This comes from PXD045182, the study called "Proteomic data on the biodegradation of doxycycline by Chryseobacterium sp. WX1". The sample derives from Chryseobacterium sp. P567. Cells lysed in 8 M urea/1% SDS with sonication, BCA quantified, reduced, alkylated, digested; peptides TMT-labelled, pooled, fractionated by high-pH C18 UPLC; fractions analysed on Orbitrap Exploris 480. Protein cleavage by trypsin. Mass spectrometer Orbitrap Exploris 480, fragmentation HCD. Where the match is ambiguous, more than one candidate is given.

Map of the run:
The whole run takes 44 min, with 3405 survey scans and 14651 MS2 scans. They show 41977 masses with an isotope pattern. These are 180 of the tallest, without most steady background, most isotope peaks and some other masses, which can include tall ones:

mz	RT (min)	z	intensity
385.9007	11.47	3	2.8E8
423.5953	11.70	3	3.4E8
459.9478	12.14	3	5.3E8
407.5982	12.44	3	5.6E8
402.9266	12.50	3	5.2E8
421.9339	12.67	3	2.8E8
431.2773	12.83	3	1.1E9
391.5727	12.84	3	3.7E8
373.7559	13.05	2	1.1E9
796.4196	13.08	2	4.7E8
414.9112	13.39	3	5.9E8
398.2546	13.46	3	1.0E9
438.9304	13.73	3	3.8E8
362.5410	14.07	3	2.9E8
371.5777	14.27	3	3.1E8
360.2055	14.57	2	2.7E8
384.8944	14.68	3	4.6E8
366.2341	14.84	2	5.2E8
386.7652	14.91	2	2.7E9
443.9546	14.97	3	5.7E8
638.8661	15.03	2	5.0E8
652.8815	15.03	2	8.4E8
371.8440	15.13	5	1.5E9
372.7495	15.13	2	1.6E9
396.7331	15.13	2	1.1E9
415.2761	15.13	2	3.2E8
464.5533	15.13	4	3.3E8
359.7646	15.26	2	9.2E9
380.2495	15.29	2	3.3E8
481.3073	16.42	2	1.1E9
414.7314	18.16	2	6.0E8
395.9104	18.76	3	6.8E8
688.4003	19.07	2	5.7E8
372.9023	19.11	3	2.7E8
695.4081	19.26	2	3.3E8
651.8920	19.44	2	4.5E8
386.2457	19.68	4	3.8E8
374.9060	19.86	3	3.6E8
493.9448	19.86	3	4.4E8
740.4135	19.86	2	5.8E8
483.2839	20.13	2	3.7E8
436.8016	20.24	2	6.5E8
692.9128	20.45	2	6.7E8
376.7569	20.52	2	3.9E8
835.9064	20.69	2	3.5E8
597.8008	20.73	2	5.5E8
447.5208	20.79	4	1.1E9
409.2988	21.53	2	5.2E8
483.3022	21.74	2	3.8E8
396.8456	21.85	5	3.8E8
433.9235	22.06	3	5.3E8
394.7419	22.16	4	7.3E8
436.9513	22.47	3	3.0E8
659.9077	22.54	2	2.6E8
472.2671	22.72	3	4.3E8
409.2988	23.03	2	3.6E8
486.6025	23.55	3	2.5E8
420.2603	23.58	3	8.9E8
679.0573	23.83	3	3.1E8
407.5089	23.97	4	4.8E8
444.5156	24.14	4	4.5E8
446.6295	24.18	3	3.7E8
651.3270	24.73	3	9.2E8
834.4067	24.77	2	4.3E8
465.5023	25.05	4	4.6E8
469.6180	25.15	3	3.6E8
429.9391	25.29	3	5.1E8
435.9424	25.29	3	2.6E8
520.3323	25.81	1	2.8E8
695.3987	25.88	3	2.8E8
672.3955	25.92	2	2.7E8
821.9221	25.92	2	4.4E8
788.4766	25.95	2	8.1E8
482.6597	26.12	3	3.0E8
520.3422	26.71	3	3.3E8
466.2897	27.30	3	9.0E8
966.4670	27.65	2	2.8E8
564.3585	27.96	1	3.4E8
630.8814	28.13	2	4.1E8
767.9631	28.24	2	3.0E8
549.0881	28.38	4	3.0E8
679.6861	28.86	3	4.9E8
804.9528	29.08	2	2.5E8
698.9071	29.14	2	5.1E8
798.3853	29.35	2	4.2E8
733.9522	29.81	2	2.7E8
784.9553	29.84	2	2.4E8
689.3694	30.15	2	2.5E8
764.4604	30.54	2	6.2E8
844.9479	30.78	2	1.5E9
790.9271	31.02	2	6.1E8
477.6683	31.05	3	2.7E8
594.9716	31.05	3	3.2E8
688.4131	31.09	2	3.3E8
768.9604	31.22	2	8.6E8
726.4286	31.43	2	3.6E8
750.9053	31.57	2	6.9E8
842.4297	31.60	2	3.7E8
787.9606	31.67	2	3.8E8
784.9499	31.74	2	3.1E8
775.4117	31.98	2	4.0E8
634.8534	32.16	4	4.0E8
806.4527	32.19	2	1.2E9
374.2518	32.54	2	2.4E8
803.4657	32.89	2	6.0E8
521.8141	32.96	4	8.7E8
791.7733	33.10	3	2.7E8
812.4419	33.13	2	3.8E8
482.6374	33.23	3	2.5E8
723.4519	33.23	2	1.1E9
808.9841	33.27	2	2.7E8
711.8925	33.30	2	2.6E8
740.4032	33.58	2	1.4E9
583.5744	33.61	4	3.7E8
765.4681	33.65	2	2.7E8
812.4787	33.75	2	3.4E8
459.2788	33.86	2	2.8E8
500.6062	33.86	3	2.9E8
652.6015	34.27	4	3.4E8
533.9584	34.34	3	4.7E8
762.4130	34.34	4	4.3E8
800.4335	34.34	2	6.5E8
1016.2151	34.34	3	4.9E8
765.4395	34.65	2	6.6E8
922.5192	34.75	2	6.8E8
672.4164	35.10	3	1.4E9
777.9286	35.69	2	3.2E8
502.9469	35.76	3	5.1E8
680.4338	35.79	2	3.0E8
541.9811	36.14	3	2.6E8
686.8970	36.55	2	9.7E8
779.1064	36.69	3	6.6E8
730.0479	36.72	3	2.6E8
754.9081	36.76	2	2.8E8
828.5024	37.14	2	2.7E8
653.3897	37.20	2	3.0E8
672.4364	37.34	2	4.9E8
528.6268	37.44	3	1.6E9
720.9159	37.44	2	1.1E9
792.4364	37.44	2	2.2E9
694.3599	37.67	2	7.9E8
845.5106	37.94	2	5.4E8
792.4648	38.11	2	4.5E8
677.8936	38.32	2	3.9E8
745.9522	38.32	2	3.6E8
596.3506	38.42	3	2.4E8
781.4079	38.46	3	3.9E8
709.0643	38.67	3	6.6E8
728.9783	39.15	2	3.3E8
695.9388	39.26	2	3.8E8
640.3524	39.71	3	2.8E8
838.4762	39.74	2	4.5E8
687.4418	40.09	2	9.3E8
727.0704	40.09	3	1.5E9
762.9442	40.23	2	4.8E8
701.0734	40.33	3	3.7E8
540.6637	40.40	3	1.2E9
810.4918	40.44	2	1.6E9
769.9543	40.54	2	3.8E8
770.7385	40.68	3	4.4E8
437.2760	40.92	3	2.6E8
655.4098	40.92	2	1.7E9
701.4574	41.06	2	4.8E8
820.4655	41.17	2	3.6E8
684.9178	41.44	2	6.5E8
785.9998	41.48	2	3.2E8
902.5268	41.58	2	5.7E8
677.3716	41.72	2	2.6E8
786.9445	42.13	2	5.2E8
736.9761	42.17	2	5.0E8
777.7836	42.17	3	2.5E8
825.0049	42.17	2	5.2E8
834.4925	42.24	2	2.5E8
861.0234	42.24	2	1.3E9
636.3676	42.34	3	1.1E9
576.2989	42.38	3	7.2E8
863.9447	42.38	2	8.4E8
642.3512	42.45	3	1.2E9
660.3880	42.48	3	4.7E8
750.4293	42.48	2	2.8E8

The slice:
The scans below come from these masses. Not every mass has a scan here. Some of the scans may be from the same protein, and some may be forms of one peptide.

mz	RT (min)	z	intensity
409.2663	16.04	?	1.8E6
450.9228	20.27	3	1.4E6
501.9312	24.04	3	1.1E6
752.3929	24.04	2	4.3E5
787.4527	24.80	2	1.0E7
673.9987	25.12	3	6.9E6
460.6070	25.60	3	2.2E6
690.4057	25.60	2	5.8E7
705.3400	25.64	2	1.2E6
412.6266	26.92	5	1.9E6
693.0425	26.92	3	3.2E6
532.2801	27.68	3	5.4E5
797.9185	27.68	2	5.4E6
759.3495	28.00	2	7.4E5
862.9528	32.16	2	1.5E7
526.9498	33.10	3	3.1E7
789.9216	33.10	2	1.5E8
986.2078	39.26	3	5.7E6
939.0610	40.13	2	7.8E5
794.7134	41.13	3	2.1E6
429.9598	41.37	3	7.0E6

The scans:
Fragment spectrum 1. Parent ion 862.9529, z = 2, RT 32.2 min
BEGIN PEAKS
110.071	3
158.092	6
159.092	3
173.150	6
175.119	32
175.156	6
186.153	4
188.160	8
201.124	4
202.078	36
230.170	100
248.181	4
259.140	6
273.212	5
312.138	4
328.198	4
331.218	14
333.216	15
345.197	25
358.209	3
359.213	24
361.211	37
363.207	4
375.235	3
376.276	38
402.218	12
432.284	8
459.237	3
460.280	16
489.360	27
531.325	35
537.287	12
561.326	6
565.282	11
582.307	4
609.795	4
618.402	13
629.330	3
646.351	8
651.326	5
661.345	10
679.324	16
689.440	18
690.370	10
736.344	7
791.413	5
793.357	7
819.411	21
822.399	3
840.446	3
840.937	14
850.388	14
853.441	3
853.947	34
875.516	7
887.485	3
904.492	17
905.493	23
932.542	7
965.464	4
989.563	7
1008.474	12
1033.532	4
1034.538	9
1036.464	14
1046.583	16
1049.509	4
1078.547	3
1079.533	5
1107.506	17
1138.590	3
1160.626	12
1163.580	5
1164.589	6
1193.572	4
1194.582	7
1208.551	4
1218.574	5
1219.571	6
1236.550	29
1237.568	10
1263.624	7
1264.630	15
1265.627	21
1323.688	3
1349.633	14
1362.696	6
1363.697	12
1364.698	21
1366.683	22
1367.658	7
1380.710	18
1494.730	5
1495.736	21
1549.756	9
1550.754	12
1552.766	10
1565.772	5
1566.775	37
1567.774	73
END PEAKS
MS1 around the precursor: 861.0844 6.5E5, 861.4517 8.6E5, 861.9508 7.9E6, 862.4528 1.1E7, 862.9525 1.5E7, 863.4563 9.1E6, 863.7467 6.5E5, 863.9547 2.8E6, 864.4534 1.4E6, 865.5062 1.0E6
Ion assignments: 376.28 = y1, 489.36 = y2, 618.40 = y3, 689.44 = y4, 875.52 = y5, 932.54 = y6, 989.56 = y7, 1046.58 = y8, 1160.63 = y9, 1323.69 = y10, 1380.71 = y11, 345.20 = b1, 402.22 = b2, 565.28 = b3, 679.32 = b4, 736.34 = b5, 850.39 = b7, 1036.46 = b8, 1107.51 = b9, 1236.55 = b10, 1349.63 = b11, 1362.70 = y11-H2O, 537.29 = a3, 651.33 = a4, 822.40 = a7, 1008.47 = a8, 1208.55 = a10, 853.95 = precursor-H2O++, 159.09 = imm(W), 230.17 = intact tag
Best match: [TMT6plex]-DGYNGGGWAELK[TMT6plex], secure, 99%

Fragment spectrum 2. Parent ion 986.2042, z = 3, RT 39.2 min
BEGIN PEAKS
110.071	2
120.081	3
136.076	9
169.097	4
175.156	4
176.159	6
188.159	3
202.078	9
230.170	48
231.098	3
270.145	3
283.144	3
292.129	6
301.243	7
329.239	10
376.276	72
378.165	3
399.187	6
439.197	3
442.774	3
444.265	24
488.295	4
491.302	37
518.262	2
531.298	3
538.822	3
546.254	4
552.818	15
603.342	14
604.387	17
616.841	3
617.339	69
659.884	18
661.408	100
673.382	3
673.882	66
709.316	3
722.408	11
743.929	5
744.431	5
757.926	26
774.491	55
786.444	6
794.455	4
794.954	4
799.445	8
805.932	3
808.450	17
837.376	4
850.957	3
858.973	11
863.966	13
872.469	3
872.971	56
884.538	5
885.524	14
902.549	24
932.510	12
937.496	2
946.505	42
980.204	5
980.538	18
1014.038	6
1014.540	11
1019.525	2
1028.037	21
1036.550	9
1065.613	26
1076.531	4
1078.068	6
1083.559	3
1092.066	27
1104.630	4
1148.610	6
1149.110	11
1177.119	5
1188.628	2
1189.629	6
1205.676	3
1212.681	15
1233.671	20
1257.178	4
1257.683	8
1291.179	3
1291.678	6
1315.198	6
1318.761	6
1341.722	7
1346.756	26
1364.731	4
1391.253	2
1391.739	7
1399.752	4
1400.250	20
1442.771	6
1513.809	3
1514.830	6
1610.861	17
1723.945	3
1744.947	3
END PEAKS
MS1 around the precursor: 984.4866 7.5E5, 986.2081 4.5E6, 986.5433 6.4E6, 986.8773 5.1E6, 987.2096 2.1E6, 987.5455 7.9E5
Ion assignments: 376.28 = y1, 491.30 = y2, 604.39 = y3, 661.41 = y4, 774.49 = y5, 902.55 = y6, 1065.61 = y7, 1212.68 = y8, 1341.72 = y9, 1442.77 = y10, 1513.81 = y11, 1610.86 = y12, 805.93 = y12++, 1723.95 = y13, 1257.18 = y18++, 329.24 = b1, 444.27 = b2, 531.30 = b3, 488.30 = b5++, 1104.63 = b6, 552.82 = b6++, 1233.67 = b7, 617.34 = b7++, 1346.76 = b8, 673.88 = b8++, 722.41 = b9++, 757.93 = b10++, 808.45 = b11++, 1744.95 = b12, 872.97 = b12++, 946.51 = b13++, 1028.04 = b14++, 1092.07 = b15++, 1148.61 = b16++, 1177.12 = b17++, 1291.18 = b19++, 884.54 = y6-H2O, 885.52 = y6-NH3, 442.77 = y6-H2O++, 799.45 = b11-H2O++, 863.97 = b12-H2O++, 937.50 = b13-H2O++, 1019.53 = b14-NH3++, 1083.56 = b15-NH3++, 301.24 = a1, 1205.68 = a7, 1318.76 = a8, 980.20 = precursor-H2O+++, 980.54 = precursor-NH3+++, 169.10 = PA internal, 231.10 = TE internal, 270.15 = PAT internal, 292.13 = YQ internal, 378.17 = TEF internal, 399.19 = PATE internal, 439.20 = FYQ internal, 546.25 = PATEF internal, 709.32 = PATEFY internal, 120.08 = imm(F), 136.08 = imm(Y), 230.17 = intact tag, 1149.11 = b16++ isotope, 1257.68 = y18++ isotope, 1291.68 = b19++ isotope
Best match: [TMT6plex]-VDSSK[TMT6plex]EELPATEFYQLGIDK[TMT6plex], secure, 99%

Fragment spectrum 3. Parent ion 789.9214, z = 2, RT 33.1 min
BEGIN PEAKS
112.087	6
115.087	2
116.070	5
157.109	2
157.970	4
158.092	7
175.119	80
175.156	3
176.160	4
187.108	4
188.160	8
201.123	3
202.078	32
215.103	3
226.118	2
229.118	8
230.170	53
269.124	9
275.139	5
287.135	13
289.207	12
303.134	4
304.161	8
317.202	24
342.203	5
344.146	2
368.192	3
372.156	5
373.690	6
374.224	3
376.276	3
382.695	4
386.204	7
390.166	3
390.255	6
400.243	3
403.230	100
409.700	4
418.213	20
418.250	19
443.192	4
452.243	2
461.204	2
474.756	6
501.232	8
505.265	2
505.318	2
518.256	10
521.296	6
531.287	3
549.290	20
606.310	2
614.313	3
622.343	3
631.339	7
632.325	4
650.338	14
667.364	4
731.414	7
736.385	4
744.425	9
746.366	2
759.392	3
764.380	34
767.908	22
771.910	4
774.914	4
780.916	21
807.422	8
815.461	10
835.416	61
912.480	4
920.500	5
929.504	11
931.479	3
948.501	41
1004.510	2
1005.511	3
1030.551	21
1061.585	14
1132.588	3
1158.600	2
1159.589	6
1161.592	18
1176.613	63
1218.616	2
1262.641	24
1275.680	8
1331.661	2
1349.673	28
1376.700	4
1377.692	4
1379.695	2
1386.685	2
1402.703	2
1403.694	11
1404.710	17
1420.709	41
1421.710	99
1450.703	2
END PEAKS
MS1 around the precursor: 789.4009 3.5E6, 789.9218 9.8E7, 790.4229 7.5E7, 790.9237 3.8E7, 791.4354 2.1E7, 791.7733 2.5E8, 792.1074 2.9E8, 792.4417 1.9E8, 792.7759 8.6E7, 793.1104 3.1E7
Ion assignments: 175.12 = y1, 304.16 = y2, 403.23 = y3, 518.26 = y4, 631.34 = y5, 744.43 = y6, 815.46 = y7, 929.50 = y8, 1030.55 = y9, 1161.59 = y10, 1262.64 = y11, 317.20 = b1, 418.25 = b2, 549.29 = b3, 650.34 = b4, 764.38 = b5, 835.42 = b6, 948.50 = b7, 1061.59 = b8, 1176.61 = b9, 1275.68 = b10, 157.11 = y1-H2O, 158.09 = y1-NH3, 287.14 = y2-NH3, 386.20 = y3-NH3, 501.23 = y4-NH3, 614.31 = y5-NH3, 912.48 = y8-NH3, 400.24 = b2-H2O, 632.33 = b4-H2O, 746.37 = b5-H2O, 931.48 = b7-NH3, 1158.60 = b9-H2O, 1159.59 = b9-NH3, 289.21 = a1, 390.26 = a2, 521.30 = a3, 622.34 = a4, 736.39 = a5, 807.42 = a6, 920.50 = a7, 780.92 = precursor-H2O++, 187.11 = DV-CO internal, 201.12 = LD-CO internal, 215.10 = DV internal, 229.12 = LD internal, 342.20 = LLD internal, 344.15 = DVE internal, 112.09 = imm(R-NH3), 230.17 = intact tag
Best match: [TMT6plex]-STMTNALLDVER, secure, 99%

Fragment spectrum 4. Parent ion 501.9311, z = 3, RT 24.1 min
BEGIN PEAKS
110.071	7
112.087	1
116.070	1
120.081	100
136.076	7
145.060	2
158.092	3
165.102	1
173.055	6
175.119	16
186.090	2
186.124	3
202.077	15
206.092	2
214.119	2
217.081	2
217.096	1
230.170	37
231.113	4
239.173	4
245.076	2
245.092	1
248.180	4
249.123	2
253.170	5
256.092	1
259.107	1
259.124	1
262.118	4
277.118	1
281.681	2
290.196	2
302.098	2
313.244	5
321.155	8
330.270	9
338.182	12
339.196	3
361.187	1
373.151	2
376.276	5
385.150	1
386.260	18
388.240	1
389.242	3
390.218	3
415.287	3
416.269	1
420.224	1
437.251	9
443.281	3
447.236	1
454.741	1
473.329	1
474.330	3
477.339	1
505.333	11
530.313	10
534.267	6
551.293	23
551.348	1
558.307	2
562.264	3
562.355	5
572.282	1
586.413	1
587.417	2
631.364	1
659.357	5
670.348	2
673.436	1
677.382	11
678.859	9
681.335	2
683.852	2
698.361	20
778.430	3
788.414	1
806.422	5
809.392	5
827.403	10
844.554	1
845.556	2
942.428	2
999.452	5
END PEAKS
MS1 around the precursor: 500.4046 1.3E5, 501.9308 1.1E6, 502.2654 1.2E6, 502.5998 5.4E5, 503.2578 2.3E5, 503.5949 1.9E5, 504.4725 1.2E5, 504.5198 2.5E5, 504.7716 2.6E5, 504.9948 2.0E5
Ion assignments: 175.12 = y1, 338.18 = y2, 437.25 = y3, 551.29 = y4, 698.36 = y5, 827.40 = y6, 942.43 = y7, 999.45 = y8, 678.86 = y9++, 505.33 = b2, 253.17 = b2++, 562.36 = b3, 281.68 = b3++, 677.38 = b4, 339.20 = b4++, 806.42 = b5, 534.27 = b7++, 158.09 = y1-NH3, 321.16 = y2-NH3, 420.22 = y3-NH3, 681.34 = y5-NH3, 809.39 = y6-H2O, 670.35 = y9-NH3++, 788.41 = b5-H2O, 477.34 = a2, 778.43 = a5, 145.06 = GD-CO internal, 173.06 = GD internal, 186.12 = NV-CO internal, 214.12 = NV internal, 217.08 = DE-CO internal, 245.08 = DE internal, 249.12 = EF-CO internal, 259.11 = EF-H2O internal, 262.12 = FN internal, 277.12 = EF internal, 302.10 = GDE internal, 361.19 = FNV internal, 415.29 = K[TMT6plex]G internal, 530.31 = K[TMT6plex]GD internal, 659.36 = K[TMT6plex]GDE internal, 112.09 = imm(R-NH3), 120.08 = imm(F), 136.08 = imm(Y), 230.17 = intact tag
Best match: FK[TMT6plex]GDEFNVYR, secure, 99%

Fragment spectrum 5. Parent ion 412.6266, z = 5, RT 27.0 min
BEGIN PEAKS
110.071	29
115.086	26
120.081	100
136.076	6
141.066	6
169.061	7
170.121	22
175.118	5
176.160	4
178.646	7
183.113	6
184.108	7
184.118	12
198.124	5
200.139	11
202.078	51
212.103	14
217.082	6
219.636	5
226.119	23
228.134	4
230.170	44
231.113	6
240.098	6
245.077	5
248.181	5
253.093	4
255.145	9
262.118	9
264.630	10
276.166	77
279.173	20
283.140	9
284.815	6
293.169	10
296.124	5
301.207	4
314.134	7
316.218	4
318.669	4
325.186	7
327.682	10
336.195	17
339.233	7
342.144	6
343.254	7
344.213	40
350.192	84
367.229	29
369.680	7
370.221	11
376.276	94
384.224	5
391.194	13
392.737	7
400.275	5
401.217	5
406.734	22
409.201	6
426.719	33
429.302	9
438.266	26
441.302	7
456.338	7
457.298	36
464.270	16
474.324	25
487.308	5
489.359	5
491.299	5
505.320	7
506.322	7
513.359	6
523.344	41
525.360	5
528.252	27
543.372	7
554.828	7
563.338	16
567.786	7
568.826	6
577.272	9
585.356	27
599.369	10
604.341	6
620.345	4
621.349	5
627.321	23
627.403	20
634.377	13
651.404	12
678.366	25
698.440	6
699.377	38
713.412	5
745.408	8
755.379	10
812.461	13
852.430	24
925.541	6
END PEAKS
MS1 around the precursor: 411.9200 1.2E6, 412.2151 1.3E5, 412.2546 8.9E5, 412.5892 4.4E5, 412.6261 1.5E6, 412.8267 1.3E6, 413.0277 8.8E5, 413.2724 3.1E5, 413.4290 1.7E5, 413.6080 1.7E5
Ion assignments: 175.12 = y1, 276.17 = y2, 391.19 = y3, 528.25 = y4, 264.63 = y4++, 627.32 = y5, 755.38 = y6, 852.43 = y7, 426.72 = y7++, 284.82 = y7+++, 567.79 = y11++, 367.23 = b1, 184.12 = b1++, 438.27 = b2, 219.64 = b2++, 293.17 = b3++, 699.38 = b4, 350.19 = b4++, 812.46 = b5, 406.73 = b5++, 925.54 = b6, 568.83 = b9++, 604.34 = b10++, 369.68 = y6-NH3++, 339.23 = a1, 141.07 = T[Dehydrated]G internal, 198.12 = PQ-CO internal, 200.14 = NL-CO internal, 212.10 = AT[Dehydrated]G internal, 217.08 = DT internal, 226.12 = PQ internal, 228.13 = NL internal, 253.09 = HD internal, 262.12 = FN internal, 283.14 = AT[Dehydrated]GA internal, 325.19 = PQV internal, 577.27 = PQVHD internal, 110.07 = imm(H), 120.08 = imm(F), 230.17 = intact tag
Best match: [TMT6plex]-HAFNLIAT[Dehydrated]GAPQVHDTR, probable, 85%

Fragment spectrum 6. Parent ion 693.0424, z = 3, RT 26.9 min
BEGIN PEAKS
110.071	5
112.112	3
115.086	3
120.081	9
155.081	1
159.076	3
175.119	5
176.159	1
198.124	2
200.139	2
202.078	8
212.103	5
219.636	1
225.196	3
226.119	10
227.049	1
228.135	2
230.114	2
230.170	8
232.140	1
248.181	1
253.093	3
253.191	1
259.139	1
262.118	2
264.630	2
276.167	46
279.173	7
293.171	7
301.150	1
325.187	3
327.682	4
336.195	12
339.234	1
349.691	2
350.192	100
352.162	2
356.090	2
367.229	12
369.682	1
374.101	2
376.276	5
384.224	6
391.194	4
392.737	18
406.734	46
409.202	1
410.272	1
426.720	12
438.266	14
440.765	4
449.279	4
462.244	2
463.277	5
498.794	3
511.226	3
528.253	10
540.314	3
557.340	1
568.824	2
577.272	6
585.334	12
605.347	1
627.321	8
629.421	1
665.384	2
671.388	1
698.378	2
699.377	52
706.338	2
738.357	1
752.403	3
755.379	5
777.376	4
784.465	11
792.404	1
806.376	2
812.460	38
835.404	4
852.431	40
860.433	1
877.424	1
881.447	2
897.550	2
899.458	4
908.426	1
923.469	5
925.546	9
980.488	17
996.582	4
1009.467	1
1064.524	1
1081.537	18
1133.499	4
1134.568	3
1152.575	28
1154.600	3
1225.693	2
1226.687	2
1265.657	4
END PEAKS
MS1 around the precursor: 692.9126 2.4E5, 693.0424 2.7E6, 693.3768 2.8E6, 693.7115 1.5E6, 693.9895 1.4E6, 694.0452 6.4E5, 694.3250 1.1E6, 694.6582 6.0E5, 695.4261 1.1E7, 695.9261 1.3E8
Relative to scan 5, this peptide measures about 18.01 Da heavier. The peaks in common include that scan's y2, y3, y4, y4++, y5, y6, y7 and y7++.
Ion assignments: 175.12 = y1, 276.17 = y2, 391.19 = y3, 528.25 = y4, 264.63 = y4++, 627.32 = y5, 755.38 = y6, 852.43 = y7, 426.72 = y7++, 923.47 = y8, 980.49 = y9, 1081.54 = y10, 1152.58 = y11, 1265.66 = y12, 367.23 = b1, 438.27 = b2, 219.64 = b2++, 585.33 = b3, 293.17 = b3++, 699.38 = b4, 350.19 = b4++, 812.46 = b5, 406.73 = b5++, 925.55 = b6, 463.28 = b6++, 996.58 = b7, 498.79 = b7++, 1225.69 = b10, 259.14 = y2-NH3, 511.23 = y4-NH3, 738.36 = y6-NH3, 369.68 = y6-NH3++, 835.40 = y7-NH3, 1134.57 = y11-H2O, 540.31 = b8-H2O++, 568.82 = b9-H2O++, 339.23 = a1, 410.27 = a2, 557.34 = a3, 784.47 = a5, 897.55 = a6, 159.08 = TG internal, 198.12 = PQ-CO internal, 200.14 = NL-CO internal, 212.10 = ATG-H2O internal, 226.12 = PQ internal, 228.14 = NL internal, 230.11 = ATG internal, 253.09 = HD internal, 262.12 = FN internal, 301.15 = ATGA internal, 325.19 = PQV internal, 352.16 = VHD internal, 462.24 = PQVH internal, 577.27 = PQVHD internal, 110.07 = imm(H), 120.08 = imm(F), 230.17 = intact tag, 1226.69 = b10 isotope
Best match: [TMT6plex]-HAFNLIATGAPQVHDTR, secure, 99%

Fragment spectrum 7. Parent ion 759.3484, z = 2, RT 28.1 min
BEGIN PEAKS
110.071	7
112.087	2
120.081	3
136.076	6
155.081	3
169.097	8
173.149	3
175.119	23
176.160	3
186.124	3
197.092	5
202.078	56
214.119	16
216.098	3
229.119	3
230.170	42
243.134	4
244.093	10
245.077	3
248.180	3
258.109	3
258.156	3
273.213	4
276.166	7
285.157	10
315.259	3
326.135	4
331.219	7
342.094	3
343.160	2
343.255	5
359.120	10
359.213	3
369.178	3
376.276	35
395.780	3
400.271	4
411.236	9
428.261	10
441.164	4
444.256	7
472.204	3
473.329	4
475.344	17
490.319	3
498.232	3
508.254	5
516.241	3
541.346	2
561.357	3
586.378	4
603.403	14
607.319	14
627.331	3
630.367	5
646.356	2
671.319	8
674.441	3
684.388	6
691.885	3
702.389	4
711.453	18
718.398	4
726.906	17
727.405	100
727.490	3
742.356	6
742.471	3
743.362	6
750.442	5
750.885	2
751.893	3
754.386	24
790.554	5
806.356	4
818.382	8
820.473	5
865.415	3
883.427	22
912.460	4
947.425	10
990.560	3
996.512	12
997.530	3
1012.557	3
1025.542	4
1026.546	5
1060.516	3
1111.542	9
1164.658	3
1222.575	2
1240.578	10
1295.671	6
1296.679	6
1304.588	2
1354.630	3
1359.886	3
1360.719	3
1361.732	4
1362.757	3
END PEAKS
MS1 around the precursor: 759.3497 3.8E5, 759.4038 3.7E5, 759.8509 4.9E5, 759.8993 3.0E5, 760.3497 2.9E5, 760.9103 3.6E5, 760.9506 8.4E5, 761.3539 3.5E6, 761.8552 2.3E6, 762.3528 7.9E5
Ion assignments: 175.12 = y1, 508.25 = y4, 671.32 = y5, 818.38 = y6, 947.43 = y7, 1060.52 = y8, 1304.59 = y10, 214.12 = b2, 343.16 = b3, 258.16 = y2-CH4SO, 444.26 = y4-CH4SO, 607.32 = y5-CH4SO, 754.39 = y6-CH4SO, 883.43 = y7-CH4SO, 996.51 = y8-CH4SO, 1111.54 = y9-CH4SO, 1240.58 = y10-CH4SO, 1354.63 = y11-CH4SO, 197.09 = b2-NH3, 326.14 = b3-NH3, 441.16 = b4-NH3, 186.12 = a2, 112.09 = imm(R-NH3), 120.08 = imm(F), 136.08 = imm(Y)
Best match: VNEDLEFYSVM[Oxidation]R, probable, 85%

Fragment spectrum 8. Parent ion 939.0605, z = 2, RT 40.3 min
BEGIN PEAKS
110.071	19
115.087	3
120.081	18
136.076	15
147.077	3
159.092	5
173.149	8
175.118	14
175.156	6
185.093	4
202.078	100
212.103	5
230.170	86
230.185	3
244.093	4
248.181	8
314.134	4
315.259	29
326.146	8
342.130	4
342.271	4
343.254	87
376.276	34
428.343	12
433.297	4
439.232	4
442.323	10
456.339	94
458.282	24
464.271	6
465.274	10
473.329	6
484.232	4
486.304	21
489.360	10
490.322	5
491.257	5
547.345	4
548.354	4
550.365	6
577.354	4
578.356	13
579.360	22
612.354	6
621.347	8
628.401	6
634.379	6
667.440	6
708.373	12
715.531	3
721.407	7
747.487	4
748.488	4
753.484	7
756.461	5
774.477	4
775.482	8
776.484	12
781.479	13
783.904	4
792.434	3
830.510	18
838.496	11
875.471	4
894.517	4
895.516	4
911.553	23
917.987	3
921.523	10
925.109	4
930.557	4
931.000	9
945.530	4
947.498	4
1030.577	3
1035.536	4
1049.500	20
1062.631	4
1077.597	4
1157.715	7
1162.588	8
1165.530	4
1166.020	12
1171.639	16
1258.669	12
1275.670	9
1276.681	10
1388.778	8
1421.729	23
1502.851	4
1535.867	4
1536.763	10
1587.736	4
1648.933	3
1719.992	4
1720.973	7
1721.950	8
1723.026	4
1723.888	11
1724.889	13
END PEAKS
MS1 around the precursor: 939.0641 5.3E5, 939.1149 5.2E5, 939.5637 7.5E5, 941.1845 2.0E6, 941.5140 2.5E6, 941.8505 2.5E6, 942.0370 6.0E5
Ion assignments: 376.28 = y1, 489.36 = y2, 715.53 = y4, 343.25 = b1, 490.32 = b2, 547.35 = b3, 634.38 = b4, 721.41 = b5, 947.50 = b7, 1162.59 = b9, 1275.67 = b10, 1388.78 = b11, 1258.67 = b10-NH3, 315.26 = a1, 930.56 = precursor-NH3++, 314.13 = SPE internal, 120.08 = imm(F), 230.17 = intact tag, 1276.68 = b10 isotope
Best match: [TMT6plex]-LFGSSPESQLIIK[TMT6plex], secure, 99%

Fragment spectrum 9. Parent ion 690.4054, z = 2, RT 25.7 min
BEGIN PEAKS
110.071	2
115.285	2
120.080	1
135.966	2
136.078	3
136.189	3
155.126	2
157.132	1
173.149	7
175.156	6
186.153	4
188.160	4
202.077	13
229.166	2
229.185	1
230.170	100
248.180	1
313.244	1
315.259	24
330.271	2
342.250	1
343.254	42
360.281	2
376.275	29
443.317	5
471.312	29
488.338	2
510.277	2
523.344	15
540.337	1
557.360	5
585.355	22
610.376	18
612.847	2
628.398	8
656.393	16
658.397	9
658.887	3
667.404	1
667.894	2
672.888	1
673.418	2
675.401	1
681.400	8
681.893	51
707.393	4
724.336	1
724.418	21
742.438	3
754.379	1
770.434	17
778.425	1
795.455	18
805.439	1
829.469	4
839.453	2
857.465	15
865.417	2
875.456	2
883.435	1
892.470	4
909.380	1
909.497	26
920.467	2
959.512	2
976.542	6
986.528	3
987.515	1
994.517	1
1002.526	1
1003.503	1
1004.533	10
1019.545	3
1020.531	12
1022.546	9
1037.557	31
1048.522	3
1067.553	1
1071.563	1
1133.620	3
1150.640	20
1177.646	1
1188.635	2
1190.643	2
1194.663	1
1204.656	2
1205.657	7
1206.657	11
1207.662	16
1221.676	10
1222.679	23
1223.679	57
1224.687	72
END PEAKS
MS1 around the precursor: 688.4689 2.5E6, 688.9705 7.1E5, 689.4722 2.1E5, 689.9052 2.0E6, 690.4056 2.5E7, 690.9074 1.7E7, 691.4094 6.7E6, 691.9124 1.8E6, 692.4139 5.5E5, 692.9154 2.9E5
Ion assignments: 376.28 = y1, 523.34 = y2, 610.38 = y3, 724.42 = y4, 795.46 = y5, 909.50 = y6, 1037.56 = y7, 343.25 = b1, 471.31 = b2, 585.36 = b3, 656.39 = b4, 770.43 = b5, 857.47 = b6, 1004.53 = b7, 707.39 = y4-NH3, 778.43 = y5-NH3, 892.47 = y6-NH3, 1019.55 = y7-H2O, 1020.53 = y7-NH3, 510.28 = y7-H2O++, 839.45 = b6-H2O, 986.53 = b7-H2O, 987.52 = b7-NH3, 315.26 = a1, 443.32 = a2, 557.36 = a3, 628.40 = a4, 742.44 = a5, 829.47 = a6, 976.54 = a7, 681.40 = precursor-H2O++, 681.89 = precursor-NH3++, 120.08 = imm(F), 230.17 = intact tag
Best match: [TMT6plex]-LQNANSFK[TMT6plex], secure, 99%

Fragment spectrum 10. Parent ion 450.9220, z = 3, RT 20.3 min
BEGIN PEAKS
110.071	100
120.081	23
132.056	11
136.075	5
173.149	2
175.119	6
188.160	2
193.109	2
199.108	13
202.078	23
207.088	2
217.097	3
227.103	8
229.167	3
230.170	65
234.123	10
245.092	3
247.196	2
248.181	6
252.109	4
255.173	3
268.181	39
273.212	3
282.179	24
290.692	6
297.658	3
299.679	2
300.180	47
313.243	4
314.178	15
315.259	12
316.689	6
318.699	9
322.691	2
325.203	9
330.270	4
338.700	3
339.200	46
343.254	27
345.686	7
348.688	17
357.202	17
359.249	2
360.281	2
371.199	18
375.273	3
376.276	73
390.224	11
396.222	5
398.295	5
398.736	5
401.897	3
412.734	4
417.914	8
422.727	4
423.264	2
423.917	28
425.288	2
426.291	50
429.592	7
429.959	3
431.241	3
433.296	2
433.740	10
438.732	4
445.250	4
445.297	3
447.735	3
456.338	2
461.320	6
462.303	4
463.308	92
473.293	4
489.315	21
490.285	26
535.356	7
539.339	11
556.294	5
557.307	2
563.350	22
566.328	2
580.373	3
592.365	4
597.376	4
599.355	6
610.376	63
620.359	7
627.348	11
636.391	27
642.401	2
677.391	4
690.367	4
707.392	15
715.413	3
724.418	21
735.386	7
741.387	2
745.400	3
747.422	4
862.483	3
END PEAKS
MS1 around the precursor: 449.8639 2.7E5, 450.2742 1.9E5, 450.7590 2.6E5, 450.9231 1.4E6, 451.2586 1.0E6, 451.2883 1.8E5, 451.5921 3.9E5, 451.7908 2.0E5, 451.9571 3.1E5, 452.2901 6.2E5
Ion assignments: 376.28 = y1, 463.31 = y2, 610.38 = y3, 724.42 = y4, 431.24 = y5++, 343.25 = b1, 490.29 = b2, 627.35 = b3, 314.18 = b3++, 741.39 = b4, 371.20 = b4++, 359.25 = y1-NH3, 445.30 = y2-H2O, 592.37 = y3-H2O, 707.39 = y4-NH3, 422.73 = y5-NH3++, 426.29 = b2-CH4SO, 563.35 = b3-CH4SO, 677.39 = b4-CH4SO, 315.26 = a1, 599.36 = a3, 429.59 = precursor-CH4SO+++, 445.25 = precursor-NH3+++, 252.11 = HN internal, 110.07 = imm(H), 120.08 = imm(F), 230.17 = intact tag
Best match: [TMT6plex]-LM[Oxidation]HNFSK[TMT6plex], probable, 90%

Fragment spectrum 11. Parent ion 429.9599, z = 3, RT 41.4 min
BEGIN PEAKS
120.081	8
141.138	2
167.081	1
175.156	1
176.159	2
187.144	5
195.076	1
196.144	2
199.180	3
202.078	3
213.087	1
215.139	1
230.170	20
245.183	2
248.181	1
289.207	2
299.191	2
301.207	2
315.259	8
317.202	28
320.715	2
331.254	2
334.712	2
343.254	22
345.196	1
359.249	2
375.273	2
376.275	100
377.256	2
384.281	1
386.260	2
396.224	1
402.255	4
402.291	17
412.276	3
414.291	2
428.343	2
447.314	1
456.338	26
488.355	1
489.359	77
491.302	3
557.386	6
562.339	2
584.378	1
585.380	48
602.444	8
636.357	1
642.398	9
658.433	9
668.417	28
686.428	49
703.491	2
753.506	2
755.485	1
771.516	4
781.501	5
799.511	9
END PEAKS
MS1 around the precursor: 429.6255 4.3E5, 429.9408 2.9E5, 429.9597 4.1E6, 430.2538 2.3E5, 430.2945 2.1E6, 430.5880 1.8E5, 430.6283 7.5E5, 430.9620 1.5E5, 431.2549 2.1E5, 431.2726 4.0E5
Ion assignments: 376.28 = y1, 489.36 = y2, 245.18 = y2++, 602.44 = y3, 703.49 = y4, 343.25 = b1, 456.34 = b2, 585.38 = b3, 686.43 = b4, 799.51 = b5, 359.25 = y1-NH3, 668.42 = b4-H2O, 781.50 = b5-H2O, 315.26 = a1, 428.34 = a2, 557.39 = a3, 658.43 = a4, 771.52 = a5, 187.14 = TL-CO internal, 215.14 = TL internal, 230.17 = intact tag
Best match: [TMT6plex]-LLETLIK[TMT6plex], outside chance, 35%; alternatively [TMT6plex]-ILETLIK[TMT6plex], outside chance, 35%; alternatively [TMT6plex]-IIETLIK[TMT6plex], outside chance, 20%
I/L variants: identical fragment masses.

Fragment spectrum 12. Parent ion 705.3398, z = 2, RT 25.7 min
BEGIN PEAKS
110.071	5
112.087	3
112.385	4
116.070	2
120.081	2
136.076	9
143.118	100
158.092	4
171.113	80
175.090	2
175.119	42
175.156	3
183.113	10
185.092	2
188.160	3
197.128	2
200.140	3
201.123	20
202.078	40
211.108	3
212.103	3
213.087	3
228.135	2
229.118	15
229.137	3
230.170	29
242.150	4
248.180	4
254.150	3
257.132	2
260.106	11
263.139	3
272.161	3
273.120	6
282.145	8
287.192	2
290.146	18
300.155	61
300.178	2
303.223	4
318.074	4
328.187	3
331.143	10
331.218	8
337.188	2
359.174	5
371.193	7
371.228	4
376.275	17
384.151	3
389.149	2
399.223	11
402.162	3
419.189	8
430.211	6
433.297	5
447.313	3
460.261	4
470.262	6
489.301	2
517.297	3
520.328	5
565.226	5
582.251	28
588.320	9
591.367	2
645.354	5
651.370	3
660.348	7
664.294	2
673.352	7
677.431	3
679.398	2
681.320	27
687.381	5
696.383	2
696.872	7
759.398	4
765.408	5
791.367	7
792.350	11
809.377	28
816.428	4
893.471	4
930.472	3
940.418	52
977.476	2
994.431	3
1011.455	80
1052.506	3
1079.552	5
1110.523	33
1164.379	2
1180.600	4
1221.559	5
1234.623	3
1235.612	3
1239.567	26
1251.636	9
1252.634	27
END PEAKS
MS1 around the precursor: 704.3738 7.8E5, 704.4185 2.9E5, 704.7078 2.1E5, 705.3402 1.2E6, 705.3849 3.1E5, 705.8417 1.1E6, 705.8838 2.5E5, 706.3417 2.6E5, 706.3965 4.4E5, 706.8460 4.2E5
Ion assignments: 175.12 = y1, 290.15 = y2, 419.19 = y3, 582.25 = y4, 681.32 = y5, 809.38 = y6, 940.42 = y7, 1011.46 = y8, 1110.52 = y9, 1239.57 = y10, 171.11 = b2, 300.16 = b3, 399.22 = b4, 470.26 = b5, 158.09 = y1-NH3, 273.12 = y2-NH3, 402.16 = y3-NH3, 565.23 = y4-NH3, 664.29 = y5-NH3, 791.37 = y6-H2O, 792.35 = y6-NH3, 994.43 = y8-NH3, 1221.56 = y10-H2O, 282.15 = b3-H2O, 143.12 = a2, 272.16 = a3, 371.23 = a4, 200.14 = QV-CO internal, 201.12 = VE-CO internal, 211.11 = VE-H2O internal, 228.14 = QV internal, 229.12 = VE internal, 260.11 = MQ internal, 263.14 = VY internal, 328.19 = VEV internal, 331.14 = AMQ internal, 359.17 = MQV internal, 430.21 = VAMQ internal, 112.09 = imm(R-NH3), 136.08 = imm(Y)
Best match: AVEVAMQVYEDR, secure, 99%

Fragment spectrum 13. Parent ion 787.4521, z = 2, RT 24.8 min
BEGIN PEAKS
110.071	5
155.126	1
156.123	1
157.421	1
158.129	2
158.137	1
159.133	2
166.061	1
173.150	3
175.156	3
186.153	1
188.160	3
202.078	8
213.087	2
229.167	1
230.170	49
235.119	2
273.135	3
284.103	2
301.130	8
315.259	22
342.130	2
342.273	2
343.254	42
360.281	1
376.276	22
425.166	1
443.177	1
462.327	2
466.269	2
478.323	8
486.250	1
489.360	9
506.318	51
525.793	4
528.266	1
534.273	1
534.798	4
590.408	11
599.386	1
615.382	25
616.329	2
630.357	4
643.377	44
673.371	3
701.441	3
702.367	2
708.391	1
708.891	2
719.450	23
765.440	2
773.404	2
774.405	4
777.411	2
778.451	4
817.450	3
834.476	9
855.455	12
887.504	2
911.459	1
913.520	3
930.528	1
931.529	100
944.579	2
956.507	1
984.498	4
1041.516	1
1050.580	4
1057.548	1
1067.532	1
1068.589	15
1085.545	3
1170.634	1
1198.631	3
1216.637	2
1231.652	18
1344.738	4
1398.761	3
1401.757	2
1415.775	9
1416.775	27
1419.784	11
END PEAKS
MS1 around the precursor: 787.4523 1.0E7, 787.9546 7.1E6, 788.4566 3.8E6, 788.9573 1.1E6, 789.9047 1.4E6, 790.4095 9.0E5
Ion assignments: 376.28 = y1, 489.36 = y2, 590.41 = y3, 719.45 = y4, 834.48 = y5, 931.53 = y6, 466.27 = y6++, 1068.59 = y7, 534.80 = y7++, 1231.65 = y8, 616.33 = y8++, 343.25 = b1, 506.32 = b2, 643.38 = b3, 855.46 = b5, 984.50 = b6, 1085.55 = b7, 1198.63 = b8, 701.44 = y4-H2O, 817.45 = y5-NH3, 913.52 = y6-H2O, 1050.58 = y7-H2O, 525.79 = y7-H2O++, 1067.53 = b7-H2O, 534.27 = b7-H2O++, 315.26 = a1, 478.32 = a2, 615.38 = a3, 956.51 = a6, 1057.55 = a7, 1170.63 = a8, 778.45 = precursor-H2O++, 213.09 = PD internal, 235.12 = HP internal, 273.14 = YH-CO internal, 301.13 = YH internal, 342.13 = PDE internal, 443.18 = PDET internal, 110.07 = imm(H), 230.17 = intact tag
Best match: [TMT6plex]-IYHPDETLK[TMT6plex], secure, 99%

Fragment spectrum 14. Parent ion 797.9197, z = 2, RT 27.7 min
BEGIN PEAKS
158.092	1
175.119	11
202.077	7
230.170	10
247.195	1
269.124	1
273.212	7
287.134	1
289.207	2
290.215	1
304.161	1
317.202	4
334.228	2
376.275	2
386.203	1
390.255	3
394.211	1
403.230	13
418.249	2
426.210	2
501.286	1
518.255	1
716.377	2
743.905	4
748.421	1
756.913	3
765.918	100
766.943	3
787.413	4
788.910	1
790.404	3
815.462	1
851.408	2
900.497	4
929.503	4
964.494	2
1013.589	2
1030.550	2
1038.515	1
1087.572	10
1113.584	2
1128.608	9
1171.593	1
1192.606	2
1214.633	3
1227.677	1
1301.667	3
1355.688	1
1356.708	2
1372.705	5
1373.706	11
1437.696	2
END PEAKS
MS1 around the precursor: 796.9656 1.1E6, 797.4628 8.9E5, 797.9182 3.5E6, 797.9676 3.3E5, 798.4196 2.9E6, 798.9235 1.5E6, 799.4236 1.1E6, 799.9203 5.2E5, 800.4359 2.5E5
Relative to scan 3, the neutral mass is about 16.00 Da heavier. Shared peaks include that scan's b2, y1, y2, y3, y4, y7, y8 and y9. Moved by the same mass: that scan's b6 to 851.41, b7 to 964.49, b9 to 1192.61.
Ion assignments: 175.12 = y1, 304.16 = y2, 403.23 = y3, 518.26 = y4, 815.46 = y7, 929.50 = y8, 1030.55 = y9, 317.20 = b1, 418.25 = b2, 851.41 = b6, 964.49 = b7, 1192.61 = b9, 158.09 = y1-NH3, 287.13 = y2-NH3, 386.20 = y3-NH3, 1113.58 = y10-CH4SO, 1214.63 = y11-CH4SO, 501.29 = b3-CH4SO, 716.38 = b5-CH4SO, 787.41 = b6-CH4SO, 900.50 = b7-CH4SO, 1128.61 = b9-CH4SO, 1227.68 = b10-CH4SO, 289.21 = a1, 390.26 = a2, 765.92 = precursor-CH4SO++, 788.91 = precursor-H2O++, 230.17 = intact tag
Best match: [TMT6plex]-STM[Oxidation]TNALLDVER, secure, 99%

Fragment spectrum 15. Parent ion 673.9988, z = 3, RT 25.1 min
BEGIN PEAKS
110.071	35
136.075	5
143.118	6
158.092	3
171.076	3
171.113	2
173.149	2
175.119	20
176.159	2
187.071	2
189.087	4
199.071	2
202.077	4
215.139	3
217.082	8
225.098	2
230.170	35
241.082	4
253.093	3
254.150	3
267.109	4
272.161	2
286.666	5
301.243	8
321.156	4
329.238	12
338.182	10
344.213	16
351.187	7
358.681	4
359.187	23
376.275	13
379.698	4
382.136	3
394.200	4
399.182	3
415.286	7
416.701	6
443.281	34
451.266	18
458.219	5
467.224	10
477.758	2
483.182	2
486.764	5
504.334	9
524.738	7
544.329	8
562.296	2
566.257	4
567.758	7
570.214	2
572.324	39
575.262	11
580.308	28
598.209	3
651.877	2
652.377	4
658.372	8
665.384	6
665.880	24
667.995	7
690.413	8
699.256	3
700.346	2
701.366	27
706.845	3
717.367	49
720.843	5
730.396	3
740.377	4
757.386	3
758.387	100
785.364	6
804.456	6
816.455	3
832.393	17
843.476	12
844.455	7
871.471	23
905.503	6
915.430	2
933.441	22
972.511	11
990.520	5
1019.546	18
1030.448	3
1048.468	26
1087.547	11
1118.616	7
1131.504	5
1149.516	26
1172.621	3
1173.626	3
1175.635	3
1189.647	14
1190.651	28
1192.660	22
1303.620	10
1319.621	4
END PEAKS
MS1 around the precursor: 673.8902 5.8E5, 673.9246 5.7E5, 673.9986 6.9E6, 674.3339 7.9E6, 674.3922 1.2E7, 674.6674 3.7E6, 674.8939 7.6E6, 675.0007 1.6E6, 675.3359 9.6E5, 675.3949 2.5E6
Ion assignments: 175.12 = y1, 338.18 = y2, 451.27 = y3, 580.31 = y4, 717.37 = y5, 359.19 = y5++, 832.39 = y6, 416.70 = y6++, 933.44 = y7, 467.22 = y7++, 1048.47 = y8, 524.74 = y8++, 1149.52 = y9, 575.26 = y9++, 1319.62 = y11, 344.21 = b1, 443.28 = b2, 572.32 = b3, 701.37 = b4, 758.39 = b5, 871.47 = b6, 972.51 = b7, 1087.55 = b8, 1303.62 = b10, 720.84 = b11++, 785.36 = b12++, 158.09 = y1-NH3, 321.16 = y2-NH3, 562.30 = y4-H2O, 700.35 = y5-NH3, 915.43 = y7-H2O, 458.22 = y7-H2O++, 1131.50 = y9-H2O, 566.26 = y9-H2O++, 740.38 = b5-H2O, 415.29 = a2, 544.33 = a3, 730.40 = a5, 843.48 = a6, 668.00 = precursor-H2O+++, 143.12 = GL-CO internal, 171.11 = GL internal, 187.07 = EG internal, 189.09 = TD-CO internal, 199.07 = TD-H2O internal, 215.14 = LT internal, 217.08 = TD internal, 225.10 = DH-CO internal, 253.09 = DH internal, 254.15 = GLT-H2O internal, 267.11 = HE internal, 272.16 = GLT internal, 382.14 = DHE internal, 483.18 = TDHE internal, 110.07 = imm(H), 136.08 = imm(Y), 230.17 = intact tag
Best match: [TMT6plex]-NVEEGLTDTDHEIYR, secure, 99%

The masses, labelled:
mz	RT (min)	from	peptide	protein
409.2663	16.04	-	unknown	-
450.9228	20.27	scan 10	[TMT6plex]-LM[Oxidation]HNFSK[TMT6plex]	Acyl-CoA dehydrogenase (A0A411DP89)
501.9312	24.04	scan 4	FK[TMT6plex]GDEFNVYR	Anthranilate synthase component 1 (A0A411DLS6)
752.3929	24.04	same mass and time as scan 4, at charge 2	FK[TMT6plex]GDEFNVYR	Anthranilate synthase component 1 (A0A411DLS6)
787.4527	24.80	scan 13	[TMT6plex]-IYHPDETLK[TMT6plex]	Uncharacterized protein (A0A411DRY9)
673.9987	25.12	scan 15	[TMT6plex]-NVEEGLTDTDHEIYR	der
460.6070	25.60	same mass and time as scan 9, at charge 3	[TMT6plex]-LQNANSFK[TMT6plex]	Acyl-CoA dehydrogenase (A0A411DP89)
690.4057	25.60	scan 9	[TMT6plex]-LQNANSFK[TMT6plex]	Acyl-CoA dehydrogenase (A0A411DP89)
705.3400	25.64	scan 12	AVEVAMQVYEDR	der
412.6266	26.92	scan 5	[TMT6plex]-HAFNLIAT[Dehydrated]GAPQVHDTR	TonB-dependent receptor (A0A411DTJ3)
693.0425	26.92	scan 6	[TMT6plex]-HAFNLIATGAPQVHDTR	TonB-dependent receptor (A0A411DTJ3)
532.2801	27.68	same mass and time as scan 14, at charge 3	[TMT6plex]-STM[Oxidation]TNALLDVER	der
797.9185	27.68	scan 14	[TMT6plex]-STM[Oxidation]TNALLDVER	der
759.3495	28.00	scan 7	VNEDLEFYSVM[Oxidation]R	der
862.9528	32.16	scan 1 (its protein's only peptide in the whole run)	[TMT6plex]-DGYNGGGWAELK[TMT6plex]	Rhodanese-like domain-containing protein (A0A411DQU1) (rests on one peptide)
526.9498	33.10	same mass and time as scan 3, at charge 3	[TMT6plex]-STMTNALLDVER	der
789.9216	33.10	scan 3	[TMT6plex]-STMTNALLDVER	der
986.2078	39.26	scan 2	[TMT6plex]-VDSSK[TMT6plex]EELPATEFYQLGIDK[TMT6plex]	der
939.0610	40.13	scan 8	[TMT6plex]-LFGSSPESQLIIK[TMT6plex]	Anthranilate synthase component 1 (A0A411DLS6)
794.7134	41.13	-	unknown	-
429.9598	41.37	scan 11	[TMT6plex]-LLETLIK[TMT6plex] (I or L uncertain)	a variant or close relative of Anthranilate synthase component 1 (A0A411DLS6)

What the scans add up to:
- Scans 2, 3, 7, 12, 14 and 15: 5 peptides of GTPase Der (der, A0A411DK24, Chryseobacterium indologenes). These scans cover residues 91-105, 121-140, 189-200, 239-250 and 340-351 of its 436 residues.
- Scans 4, 8 and 11: 3 peptides of Anthranilate synthase component 1 (EU348_09005, A0A411DLS6, Chryseobacterium indologenes) or of its close relatives.
- Scans 9 and 10: 2 peptides of Acyl-CoA dehydrogenase (EU348_13355, A0A411DP89, Chryseobacterium indologenes). These scans cover residues 35-41 and 294-301 of its 452 residues.